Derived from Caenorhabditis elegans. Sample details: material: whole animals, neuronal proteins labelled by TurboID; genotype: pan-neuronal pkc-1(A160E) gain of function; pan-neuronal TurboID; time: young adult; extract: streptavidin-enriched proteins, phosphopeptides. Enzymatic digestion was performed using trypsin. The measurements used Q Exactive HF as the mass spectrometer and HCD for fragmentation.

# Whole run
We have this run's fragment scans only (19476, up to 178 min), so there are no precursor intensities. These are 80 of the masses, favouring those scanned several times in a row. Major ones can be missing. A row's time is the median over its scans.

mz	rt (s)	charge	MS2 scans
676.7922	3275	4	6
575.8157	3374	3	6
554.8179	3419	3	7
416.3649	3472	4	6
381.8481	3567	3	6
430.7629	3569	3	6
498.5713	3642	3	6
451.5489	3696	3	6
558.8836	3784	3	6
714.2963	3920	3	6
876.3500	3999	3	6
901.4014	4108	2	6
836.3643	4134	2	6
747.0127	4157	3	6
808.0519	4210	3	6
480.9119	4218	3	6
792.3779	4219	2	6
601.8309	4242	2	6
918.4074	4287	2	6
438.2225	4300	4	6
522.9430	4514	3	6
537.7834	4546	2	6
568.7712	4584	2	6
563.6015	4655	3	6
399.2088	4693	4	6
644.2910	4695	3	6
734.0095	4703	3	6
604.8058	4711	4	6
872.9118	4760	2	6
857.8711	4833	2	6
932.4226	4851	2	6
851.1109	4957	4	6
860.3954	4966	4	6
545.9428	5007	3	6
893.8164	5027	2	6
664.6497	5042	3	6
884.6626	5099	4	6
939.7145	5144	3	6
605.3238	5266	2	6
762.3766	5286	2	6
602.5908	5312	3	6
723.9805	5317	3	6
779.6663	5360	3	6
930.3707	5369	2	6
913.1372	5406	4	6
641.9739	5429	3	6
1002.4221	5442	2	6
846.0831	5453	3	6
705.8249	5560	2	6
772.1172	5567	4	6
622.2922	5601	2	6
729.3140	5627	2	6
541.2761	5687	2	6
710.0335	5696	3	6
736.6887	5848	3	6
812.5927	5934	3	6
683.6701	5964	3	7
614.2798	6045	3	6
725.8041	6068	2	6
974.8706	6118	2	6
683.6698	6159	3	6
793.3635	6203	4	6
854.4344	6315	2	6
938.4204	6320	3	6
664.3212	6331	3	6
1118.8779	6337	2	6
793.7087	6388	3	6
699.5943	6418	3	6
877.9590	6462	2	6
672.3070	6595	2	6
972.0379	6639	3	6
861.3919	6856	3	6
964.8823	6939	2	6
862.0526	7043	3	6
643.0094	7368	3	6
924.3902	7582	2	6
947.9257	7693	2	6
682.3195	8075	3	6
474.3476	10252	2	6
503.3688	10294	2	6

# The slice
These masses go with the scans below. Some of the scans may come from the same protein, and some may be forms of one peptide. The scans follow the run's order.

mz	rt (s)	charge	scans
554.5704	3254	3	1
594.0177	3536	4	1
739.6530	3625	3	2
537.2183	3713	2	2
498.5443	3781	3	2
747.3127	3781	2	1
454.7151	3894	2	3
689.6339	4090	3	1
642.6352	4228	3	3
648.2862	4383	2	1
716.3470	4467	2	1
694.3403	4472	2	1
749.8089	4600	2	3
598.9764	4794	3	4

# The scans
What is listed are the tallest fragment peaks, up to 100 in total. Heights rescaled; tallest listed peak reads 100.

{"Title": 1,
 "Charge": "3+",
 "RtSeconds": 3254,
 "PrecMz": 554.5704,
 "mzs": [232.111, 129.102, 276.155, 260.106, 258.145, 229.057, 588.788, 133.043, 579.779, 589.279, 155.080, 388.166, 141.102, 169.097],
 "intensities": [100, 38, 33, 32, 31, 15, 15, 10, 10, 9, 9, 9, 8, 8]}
Labelled peaks:
- 276.155: y2 +EK
- 260.106: b2 +C(cam)V
- 388.166: b3 +Q
- 129.102: y1-H2O
- 258.145: y2-H2O
- 588.788: y11-H3PO4²⁺
- 133.043: a1
- 232.111: a2
- 155.080: int. PG
Proposed sequence: C(cam)VQPGEHAS(ph)PKDEK - 60%
Source protein: Protein sumv-1 (sumv-1, P46582), if the peptide is right

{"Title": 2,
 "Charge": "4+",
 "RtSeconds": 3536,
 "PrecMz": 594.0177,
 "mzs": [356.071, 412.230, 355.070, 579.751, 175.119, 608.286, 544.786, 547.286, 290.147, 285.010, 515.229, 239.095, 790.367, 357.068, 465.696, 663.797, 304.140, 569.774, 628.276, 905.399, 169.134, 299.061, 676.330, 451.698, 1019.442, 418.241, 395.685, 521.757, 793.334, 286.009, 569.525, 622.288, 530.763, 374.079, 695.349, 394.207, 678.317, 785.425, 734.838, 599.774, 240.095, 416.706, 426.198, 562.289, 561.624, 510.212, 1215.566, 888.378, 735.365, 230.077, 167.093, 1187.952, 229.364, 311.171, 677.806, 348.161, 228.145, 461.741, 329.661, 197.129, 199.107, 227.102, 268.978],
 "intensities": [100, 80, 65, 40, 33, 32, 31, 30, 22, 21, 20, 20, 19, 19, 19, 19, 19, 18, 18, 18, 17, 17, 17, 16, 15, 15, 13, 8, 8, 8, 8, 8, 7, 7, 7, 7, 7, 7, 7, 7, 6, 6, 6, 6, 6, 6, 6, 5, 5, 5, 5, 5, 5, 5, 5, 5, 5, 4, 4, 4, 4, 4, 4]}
Labelled peaks:
- 175.119: y1 +R
- 290.147: y2 +D
- 418.241: y3 +K
- 547.286: y4 +E
- 676.330: y5 +E
- 790.367: y6 +N
- 395.685: y6²⁺
- 905.399: y7 +D
- 1019.442: y8 +N
- 1215.566: y10 +PV
- 608.286: y10²⁺
- 228.145: b2 +RA
- 510.212: b4 +TT(ph)
- 793.334: b7 +PEG
- 465.696: b8²⁺ +H
- 515.229: b9²⁺ +V
- 579.751: b10²⁺ +E
- 628.276: b11²⁺ +P
- 677.806: b12²⁺ +V
- 734.838: b13²⁺ +N
- 329.661: y5-H2O²⁺
- 888.378: y7-NH3
- 599.774: y10-NH3²⁺
- 663.797: y11-H2O²⁺
- 412.230: b4-H3PO4
- 695.349: b7-H3PO4
- 416.706: b8-H3PO4²⁺
- 530.763: b10-H3PO4²⁺
- 569.525: precursor-H3PO4⁴⁺
- 169.134: int. PV-CO
- 197.129: int. PV
- 199.107: int. PE-CO
- 227.102: int. PE
- 230.077: int. ND
- 311.171: int. PVN
- 426.198: int. PVND
- 569.774: precursor-H3PO4⁴⁺ isotope
Proposed sequence: RATT(ph)PEGHVEPVNDNEEKDR - 65%; alternatively RAT(ph)TPEGHVEPVNDNEEKDR - 35%
Localization is not certain.
Source protein: Calponin-homology (CH) domain-containing protein (fln-2, D0VWL6)

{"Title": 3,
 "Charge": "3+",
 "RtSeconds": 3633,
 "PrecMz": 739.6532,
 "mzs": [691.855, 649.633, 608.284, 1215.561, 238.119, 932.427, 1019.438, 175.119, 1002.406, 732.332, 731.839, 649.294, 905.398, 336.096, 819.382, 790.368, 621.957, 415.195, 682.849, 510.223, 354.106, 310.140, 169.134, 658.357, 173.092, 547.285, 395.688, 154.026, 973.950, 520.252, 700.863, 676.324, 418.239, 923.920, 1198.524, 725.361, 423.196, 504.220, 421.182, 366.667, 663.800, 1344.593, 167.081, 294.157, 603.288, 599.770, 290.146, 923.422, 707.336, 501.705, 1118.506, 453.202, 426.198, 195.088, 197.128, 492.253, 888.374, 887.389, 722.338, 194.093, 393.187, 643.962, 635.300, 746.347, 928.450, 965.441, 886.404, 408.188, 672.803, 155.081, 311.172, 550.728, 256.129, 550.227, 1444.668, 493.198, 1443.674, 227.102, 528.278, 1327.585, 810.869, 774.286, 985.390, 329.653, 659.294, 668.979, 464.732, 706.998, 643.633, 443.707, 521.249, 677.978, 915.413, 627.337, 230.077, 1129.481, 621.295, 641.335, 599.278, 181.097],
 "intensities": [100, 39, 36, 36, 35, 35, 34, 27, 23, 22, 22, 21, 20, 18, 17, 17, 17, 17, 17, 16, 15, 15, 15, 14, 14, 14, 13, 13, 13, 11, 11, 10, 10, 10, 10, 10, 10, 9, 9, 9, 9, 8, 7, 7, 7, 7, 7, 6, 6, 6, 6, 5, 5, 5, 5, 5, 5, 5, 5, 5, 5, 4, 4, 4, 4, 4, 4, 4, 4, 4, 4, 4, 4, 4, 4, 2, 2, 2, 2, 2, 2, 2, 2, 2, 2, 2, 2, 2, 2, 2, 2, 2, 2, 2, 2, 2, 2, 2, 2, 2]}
Labelled peaks:
- 175.119: y1 +R
- 290.146: y2 +D
- 418.239: y3 +K
- 547.285: y4 +E
- 676.324: y5 +E
- 790.368: y6 +N
- 395.688: y6²⁺
- 905.398: y7 +D
- 453.202: y7²⁺
- 1019.438: y8 +N
- 510.223: y8²⁺
- 1118.506: y9 +V
- 1215.561: y10 +P
- 608.284: y10²⁺
- 1344.593: y11 +E
- 672.803: y11²⁺
- 1443.674: y12 +V
- 722.338: y12²⁺
- 819.382: y14²⁺ +GH
- 932.427: y16²⁺ +PE
- 621.957: y16³⁺
- 173.092: b2 +AT
- 354.106: b3 +T(ph)
- 774.286: b7
- 501.705: b9²⁺ +VE
- 550.227: b10²⁺ +P
- 1198.524: b11 +V
- 659.294: y5-NH3
- 887.389: y7-H2O
- 888.374: y7-NH3
- 599.278: y10-H2O²⁺
- 1327.585: y11-NH3
- 663.800: y11-H2O²⁺
- 810.869: y14-NH3²⁺
- 923.422: y16-H2O²⁺
- 923.920: y16-NH3²⁺
- 973.950: y17-H3PO4²⁺
- 155.081: b2-H2O
- 256.129: b3-H3PO4
- 336.096: b3-H2O
- 915.413: b17-H3PO4²⁺
- 706.998: precursor-H3PO4³⁺
- 169.134: int. PV-CO
- 195.088: int. GH
- 197.128: int. PV
- 227.102: int. PE
- 230.077: int. ND
- 294.157: int. GHV
- 311.172: int. PVN
- 421.182: int. PEGH
- 423.196: int. EGHV
- 426.198: int. PVND
- 520.252: int. PEGHV
- 649.294: int. PEGHVE
- 550.728: b10²⁺ isotope
- 1444.668: y12 isotope
Proposed sequence: ATT(ph)PEGHVEPVNDNEEKDR - 99%
Source protein: Calponin-homology (CH) domain-containing protein (fln-2, D0VWL6)

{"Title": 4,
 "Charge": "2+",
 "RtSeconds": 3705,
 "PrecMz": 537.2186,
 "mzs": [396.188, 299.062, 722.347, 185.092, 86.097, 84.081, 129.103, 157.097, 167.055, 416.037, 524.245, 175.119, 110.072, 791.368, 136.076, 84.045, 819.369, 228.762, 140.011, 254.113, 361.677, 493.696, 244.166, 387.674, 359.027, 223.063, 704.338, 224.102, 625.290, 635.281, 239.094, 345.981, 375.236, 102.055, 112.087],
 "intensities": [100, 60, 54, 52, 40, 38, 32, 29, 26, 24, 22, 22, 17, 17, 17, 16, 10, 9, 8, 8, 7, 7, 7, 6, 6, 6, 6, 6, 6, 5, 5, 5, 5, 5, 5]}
Labelled peaks:
- 175.119: y1 +R
- 524.245: y4 +GYE
- 625.290: y5 +T
- 722.347: y6 +P
- 361.677: y6²⁺
- 493.696: y8²⁺ +PS(ph)
- 185.092: b2 +SP
- 704.338: y6-H2O
- 791.368: y7-H3PO4
- 396.188: y7-H3PO4²⁺
- 254.113: b3-H3PO4
- 157.097: a2
- 84.045: E-H2O immonium
- 102.055: E immonium
- 112.087: R-NH3 immonium
- 136.076: Y immonium
Proposed sequence: SPS(ph)PTGYER - 99%
Source protein: Calponin-homology (CH) domain-containing protein (fln-2, D0VWL6)

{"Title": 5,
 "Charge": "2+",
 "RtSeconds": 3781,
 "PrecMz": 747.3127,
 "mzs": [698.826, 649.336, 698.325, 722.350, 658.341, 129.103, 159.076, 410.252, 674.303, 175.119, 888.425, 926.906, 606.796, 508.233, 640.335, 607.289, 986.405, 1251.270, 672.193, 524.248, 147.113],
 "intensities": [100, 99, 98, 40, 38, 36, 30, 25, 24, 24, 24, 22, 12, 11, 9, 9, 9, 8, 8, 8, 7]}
Compared with scan 4, the neutral mass is about 420.19 Da heavier. The peaks in common include scan 4's y1, y4 and y6.
Labelled peaks:
- 175.119: y1 +R
- 524.248: y4 +GYE
- 722.350: y6 +PT
- 986.405: y8 +PS(ph)
- 508.233: b4
- 607.289: y5-H2O
- 888.425: y8-H3PO4
- 410.252: b4-H3PO4
- 674.303: b6-H3PO4
- 698.325: precursor-H3PO4²⁺
- 159.076: int. TG
- 698.826: precursor-H3PO4²⁺ isotope
Proposed sequence: IARS(ph)PS(ph)PTGYER - 90%
Source protein: Calponin-homology (CH) domain-containing protein (fln-2, D0VWL6)

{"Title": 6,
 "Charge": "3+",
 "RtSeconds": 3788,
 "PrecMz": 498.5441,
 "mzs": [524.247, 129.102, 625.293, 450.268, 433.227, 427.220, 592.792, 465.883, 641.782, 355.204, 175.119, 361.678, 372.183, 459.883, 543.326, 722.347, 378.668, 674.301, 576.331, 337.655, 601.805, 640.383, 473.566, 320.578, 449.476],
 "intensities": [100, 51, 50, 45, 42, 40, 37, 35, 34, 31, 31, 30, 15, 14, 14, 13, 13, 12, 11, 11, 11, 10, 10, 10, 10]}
The same neutral mass as scan 5, in a different charge state and at about the same time. Recurring here: scan 5's y1, y4 and y6.
Labelled peaks:
- 175.119: y1 +R
- 524.247: y4 +GYE
- 625.293: y5 +T
- 722.347: y6 +P
- 361.678: y6²⁺
- 641.782: y11-H3PO4²⁺
- 674.301: b6-H3PO4
- 337.655: b6-H3PO4²⁺
- 465.883: precursor-H3PO4³⁺
Proposed sequence: IARS(ph)PS(ph)PTGYER - 90%
Source protein: Calponin-homology (CH) domain-containing protein (fln-2, D0VWL6)

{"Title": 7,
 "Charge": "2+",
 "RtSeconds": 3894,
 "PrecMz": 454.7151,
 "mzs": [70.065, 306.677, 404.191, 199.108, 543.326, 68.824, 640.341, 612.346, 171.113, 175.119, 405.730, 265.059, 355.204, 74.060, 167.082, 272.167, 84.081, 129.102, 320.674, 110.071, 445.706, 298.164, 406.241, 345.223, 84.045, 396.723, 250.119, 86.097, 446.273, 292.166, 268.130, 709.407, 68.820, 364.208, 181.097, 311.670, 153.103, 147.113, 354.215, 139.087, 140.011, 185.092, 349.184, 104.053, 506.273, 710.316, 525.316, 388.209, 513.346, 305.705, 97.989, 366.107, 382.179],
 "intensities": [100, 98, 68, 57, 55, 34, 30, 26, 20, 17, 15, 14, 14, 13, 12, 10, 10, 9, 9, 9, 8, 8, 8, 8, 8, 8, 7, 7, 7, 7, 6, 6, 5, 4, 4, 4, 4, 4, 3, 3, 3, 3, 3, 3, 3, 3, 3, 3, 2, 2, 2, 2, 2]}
Labelled peaks:
- 175.119: y1 +R
- 345.223: y3 +GL
- 446.273: y4 +T
- 543.326: y5 +P
- 272.167: y5²⁺
- 404.191: y7²⁺ +PS(ph)
- 199.108: b2 +TP
- 366.107: b3 +S(ph)
- 525.316: y5-H2O
- 612.346: y6-H3PO4
- 306.677: y6-H3PO4²⁺
- 355.204: y7-H3PO4²⁺
- 181.097: b2-H2O
- 268.130: b3-H3PO4
- 74.060: a1
- 171.113: a2
- 405.730: precursor-H3PO4²⁺
- 445.706: precursor-H2O²⁺
- 265.059: int. PS(ph)
- 70.065: P immonium
- 86.097: L/I immonium
Proposed sequence: TPS(ph)PTGLR - 99%
Source protein: Calponin-homology (CH) domain-containing protein (fln-2, D0VWL6)

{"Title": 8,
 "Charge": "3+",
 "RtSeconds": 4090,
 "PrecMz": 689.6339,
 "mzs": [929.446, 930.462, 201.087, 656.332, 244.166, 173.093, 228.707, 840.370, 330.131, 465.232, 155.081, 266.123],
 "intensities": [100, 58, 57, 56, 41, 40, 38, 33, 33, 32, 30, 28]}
Labelled peaks:
- 929.446: y9
- 465.232: y9²⁺
- 201.087: b2 +AE
- 330.131: b3 +E
- 173.093: a2
- 155.081: int. PG
Proposed sequence: AEEVENRET(ph)PPGPSTSMR - 60%
Source protein: Lysine-specific demethylase 9 (dpy-21, Q9GRZ3), if the peptide is right

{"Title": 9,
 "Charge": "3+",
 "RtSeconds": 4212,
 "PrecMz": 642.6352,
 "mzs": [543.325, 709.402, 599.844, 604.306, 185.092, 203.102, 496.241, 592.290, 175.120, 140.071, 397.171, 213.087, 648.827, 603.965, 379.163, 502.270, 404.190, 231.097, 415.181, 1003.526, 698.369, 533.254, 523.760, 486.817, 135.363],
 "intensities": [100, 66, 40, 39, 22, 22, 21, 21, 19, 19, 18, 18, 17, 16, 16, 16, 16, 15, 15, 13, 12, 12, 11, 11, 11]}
Compared with scan 7, the neutral mass is about 1017.47 Da heavier. The peaks in common include scan 7's y1, y5 and y7²⁺.
Labelled peaks:
- 175.120: y1 +R
- 543.325: y5
- 404.190: y7²⁺ +PS(ph)
- 231.097: b2 +ET
- 709.402: y7-H3PO4
- 523.760: y9-H3PO4²⁺
- 592.290: y10-H3PO4²⁺
- 648.827: y11-H3PO4²⁺
- 698.369: y12-H3PO4²⁺
- 213.087: b2-H2O
- 415.181: b4-H2O
- 203.102: a2
Proposed sequence: ETTTVIHRT(ph)PS(ph)PTGLR - 99%
Source protein: Calponin-homology (CH) domain-containing protein (fln-2, D0VWL6)

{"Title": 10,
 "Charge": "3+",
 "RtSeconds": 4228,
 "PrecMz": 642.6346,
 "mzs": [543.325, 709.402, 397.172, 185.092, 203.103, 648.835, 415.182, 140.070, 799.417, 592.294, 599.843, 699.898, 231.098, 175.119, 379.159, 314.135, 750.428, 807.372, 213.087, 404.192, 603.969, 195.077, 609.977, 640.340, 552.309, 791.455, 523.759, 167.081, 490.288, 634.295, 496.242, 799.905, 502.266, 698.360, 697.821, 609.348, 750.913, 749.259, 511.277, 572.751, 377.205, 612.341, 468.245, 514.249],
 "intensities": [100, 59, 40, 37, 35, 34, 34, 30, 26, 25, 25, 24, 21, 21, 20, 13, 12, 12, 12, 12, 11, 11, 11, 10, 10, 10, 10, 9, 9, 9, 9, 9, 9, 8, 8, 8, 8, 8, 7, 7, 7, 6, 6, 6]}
Same precursor as scan 9 and at about the same time. Shared peaks include that scan's b2, y1, y5 and y7²⁺.
Labelled peaks:
- 175.119: y1 +R
- 543.325: y5
- 807.372: y7 +PS(ph)
- 404.192: y7²⁺
- 572.751: y9²⁺ +RT(ph)
- 697.821: y11²⁺ +IH
- 231.098: b2 +ET
- 612.341: y6-H3PO4
- 709.402: y7-H3PO4
- 523.759: y9-H3PO4²⁺
- 592.294: y10-H3PO4²⁺
- 648.835: y11-H3PO4²⁺
- 698.360: y12-H3PO4²⁺
- 799.417: y14-H3PO4²⁺
- 213.087: b2-H2O
- 314.135: b3-H2O
- 415.182: b4-H2O
- 514.249: b5-H2O
- 511.277: b9-H3PO4²⁺
- 203.103: a2
- 609.977: precursor-H3PO4³⁺
Proposed sequence: ETTTVIHRT(ph)PS(ph)PTGLR - 99%
Source protein: Calponin-homology (CH) domain-containing protein (fln-2, D0VWL6)

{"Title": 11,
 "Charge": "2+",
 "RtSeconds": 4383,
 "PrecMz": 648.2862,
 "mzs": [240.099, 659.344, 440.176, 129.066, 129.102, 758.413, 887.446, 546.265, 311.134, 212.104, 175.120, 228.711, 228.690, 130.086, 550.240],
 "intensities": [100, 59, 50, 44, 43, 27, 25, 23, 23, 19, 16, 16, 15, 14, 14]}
Labelled peaks:
- 175.120: y1 +R
- 546.265: y4 +NQE
- 659.344: y5 +I
- 758.413: y6 +V
- 887.446: y7 +E
- 240.099: b2-H3PO4
- 311.134: b3-H3PO4
- 440.176: b4-H3PO4
Proposed sequence: (ac)-S(ph)QAEVINQER - 99%
Source protein: Receptor expression-enhancing protein (CELE_W01D2.3, Q9XU65)

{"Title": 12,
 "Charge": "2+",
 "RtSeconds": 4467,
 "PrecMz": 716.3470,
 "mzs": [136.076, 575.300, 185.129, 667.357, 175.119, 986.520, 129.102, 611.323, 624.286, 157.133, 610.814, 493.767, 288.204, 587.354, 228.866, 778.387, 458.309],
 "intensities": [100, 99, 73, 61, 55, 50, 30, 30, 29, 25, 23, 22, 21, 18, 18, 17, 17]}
Labelled peaks:
- 175.119: y1 +R
- 288.204: y2 +I
- 458.309: y4 +AV
- 587.354: y5 +E
- 624.286: y10²⁺
- 185.129: b2 +IA
- 986.520: y9-H3PO4
- 493.767: y9-H3PO4²⁺
- 575.300: y10-H3PO4²⁺
- 610.814: y11-H3PO4²⁺
- 157.133: a2
- 667.357: precursor-H3PO4²⁺
- 136.076: Y immonium
Proposed sequence: IAYS(ph)DSKEAVIR - 50%; alternatively IAYSDS(ph)KEAVIR - 50%
Localization is not certain.
Source protein: Calponin-homology (CH) domain-containing protein (fln-2, D0VWL6)

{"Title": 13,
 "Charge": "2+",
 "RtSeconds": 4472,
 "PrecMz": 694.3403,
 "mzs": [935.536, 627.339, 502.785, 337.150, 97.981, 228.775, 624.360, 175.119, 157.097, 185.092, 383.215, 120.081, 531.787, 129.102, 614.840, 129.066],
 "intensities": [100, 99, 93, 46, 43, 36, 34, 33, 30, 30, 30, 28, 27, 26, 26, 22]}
Labelled peaks:
- 175.119: y1 +R
- 383.215: y3 +HA
- 624.360: y5 +LQ
- 935.536: y8 +PTL
- 185.092: b2 +SP
- 502.785: y9-H3PO4²⁺
- 157.097: a2
Proposed sequence: SPTS(ph)PTLLQHAR - 95%
Source protein: Calponin-homology (CH) domain-containing protein (fln-2, D0VWL6)

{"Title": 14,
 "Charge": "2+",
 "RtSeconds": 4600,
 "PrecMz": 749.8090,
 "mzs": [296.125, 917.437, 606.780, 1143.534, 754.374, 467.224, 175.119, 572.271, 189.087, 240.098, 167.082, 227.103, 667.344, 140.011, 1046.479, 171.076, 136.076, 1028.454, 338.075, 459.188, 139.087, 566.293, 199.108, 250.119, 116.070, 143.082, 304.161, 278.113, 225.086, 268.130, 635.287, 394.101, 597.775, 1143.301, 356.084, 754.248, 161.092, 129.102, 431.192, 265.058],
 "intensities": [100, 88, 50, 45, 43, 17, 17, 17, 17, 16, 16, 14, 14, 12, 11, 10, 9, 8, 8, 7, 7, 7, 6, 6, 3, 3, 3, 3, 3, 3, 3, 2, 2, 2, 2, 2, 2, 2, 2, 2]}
Labelled peaks:
- 175.119: y1 +R
- 304.161: y2 +E
- 467.224: y3 +Y
- 566.293: y4 +V
- 667.344: y5 +T
- 754.374: y6 +S
- 917.437: y7 +Y
- 1046.479: y8 +E
- 1143.534: y9 +P
- 572.271: y9²⁺
- 189.087: b2 +ST
- 356.084: b3 +S(ph)
- 606.780: y10-H3PO4²⁺
- 171.076: b2-H2O
- 338.075: b3-H2O
- 161.092: a2
- 199.108: int. PE-CO
- 227.103: int. PE
- 265.058: int. S(ph)P
- 394.101: int. S(ph)PE
- 136.076: Y immonium
Proposed sequence: STS(ph)PEYSTVYER - 99%
Source protein: Calponin-homology (CH) domain-containing protein (fln-2, D0VWL6)

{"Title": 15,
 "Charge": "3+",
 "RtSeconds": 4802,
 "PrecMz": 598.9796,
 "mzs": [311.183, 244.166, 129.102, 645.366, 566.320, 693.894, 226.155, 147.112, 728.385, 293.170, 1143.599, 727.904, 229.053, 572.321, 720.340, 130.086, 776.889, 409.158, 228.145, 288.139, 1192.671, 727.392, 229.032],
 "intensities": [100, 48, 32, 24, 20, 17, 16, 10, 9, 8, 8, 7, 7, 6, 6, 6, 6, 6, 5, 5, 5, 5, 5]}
Labelled peaks:
- 147.112: y1 +K
- 244.166: y2 +P
- 1192.671: y10
- 645.366: y11²⁺ +P
- 693.894: y12²⁺ +P
- 228.145: b2 +RA
- 409.158: b3 +T(ph)
- 129.102: y1-H2O
- 130.086: y1-NH3
- 226.155: y2-H2O
- 311.183: b3-H3PO4
- 727.392: b13-H3PO4²⁺
- 566.320: precursor-H3PO4³⁺
Proposed sequence: RAT(ph)PPPEPLRNELPK - 90%
Source protein: Lysine-specific demethylase 9 (dpy-21, Q9GRZ3)

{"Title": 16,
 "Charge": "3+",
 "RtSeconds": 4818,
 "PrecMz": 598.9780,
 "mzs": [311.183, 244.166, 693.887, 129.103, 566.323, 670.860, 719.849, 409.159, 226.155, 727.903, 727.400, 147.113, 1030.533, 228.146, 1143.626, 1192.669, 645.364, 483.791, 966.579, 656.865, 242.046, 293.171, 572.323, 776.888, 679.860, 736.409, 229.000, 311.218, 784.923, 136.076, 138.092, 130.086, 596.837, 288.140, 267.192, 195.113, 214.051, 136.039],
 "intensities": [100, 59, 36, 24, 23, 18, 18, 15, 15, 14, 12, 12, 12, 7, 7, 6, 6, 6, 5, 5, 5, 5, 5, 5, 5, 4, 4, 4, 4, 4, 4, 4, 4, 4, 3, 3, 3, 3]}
Same precursor as scan 15 and at about the same time. The peaks in common include scan 15's b2, b3, y1, y2, y10, y11²⁺ and y12²⁺.
Labelled peaks:
- 147.113: y1 +K
- 244.166: y2 +P
- 966.579: y8
- 483.791: y8²⁺
- 1192.669: y10 +PE
- 596.837: y10²⁺
- 645.364: y11²⁺ +P
- 693.887: y12²⁺ +P
- 228.146: b2 +RA
- 409.159: b3 +T(ph)
- 719.849: b12²⁺
- 129.103: y1-H2O
- 130.086: y1-NH3
- 226.155: y2-H2O
- 311.183: b3-H3PO4
- 670.860: b12-H3PO4²⁺
- 727.400: b13-H3PO4²⁺
- 566.323: precursor-H3PO4³⁺
- 195.113: int. PP
- 727.903: b13-H3PO4²⁺ isotope
Proposed sequence: RAT(ph)PPPEPLRNELPK - 99%
Source protein: Lysine-specific demethylase 9 (dpy-21, Q9GRZ3)

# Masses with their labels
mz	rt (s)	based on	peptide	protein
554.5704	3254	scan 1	C(cam)VQPGEHAS(ph)PKDEK (uncertain)	sumv-1, if the peptide is right
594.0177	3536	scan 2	RATT(ph)PEGHVEPVNDNEEKDR (site uncertain)	fln-2
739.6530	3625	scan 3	ATT(ph)PEGHVEPVNDNEEKDR	fln-2
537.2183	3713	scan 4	SPS(ph)PTGYER	fln-2
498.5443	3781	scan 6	IARS(ph)PS(ph)PTGYER	fln-2
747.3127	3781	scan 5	IARS(ph)PS(ph)PTGYER	fln-2
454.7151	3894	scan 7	TPS(ph)PTGLR	fln-2
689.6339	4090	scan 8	AEEVENRET(ph)PPGPSTSMR (uncertain)	dpy-21, if the peptide is right
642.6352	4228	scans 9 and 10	ETTTVIHRT(ph)PS(ph)PTGLR	fln-2
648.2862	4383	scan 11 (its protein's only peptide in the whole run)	(ac)-S(ph)QAEVINQER	Receptor expression-enhancing protein (Q9XU65) (rests on one peptide)
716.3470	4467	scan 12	IAYS(ph)DSKEAVIR (site uncertain)	fln-2
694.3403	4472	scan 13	SPTS(ph)PTLLQHAR	fln-2
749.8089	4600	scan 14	STS(ph)PEYSTVYER	fln-2
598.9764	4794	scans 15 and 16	RAT(ph)PPPEPLRNELPK	dpy-21

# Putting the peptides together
- Scans 2, 3, 4, 5, 6, 7, 9, 10, 12, 13 and 14: 9 peptides of Calponin-homology (CH) domain-containing protein (fln-2, D0VWL6). These scans cover residues 1179-1190, 1268-1283, 1322-1333, 1447-1458, 1514-1533 and 1648-1659 of its 3611 residues.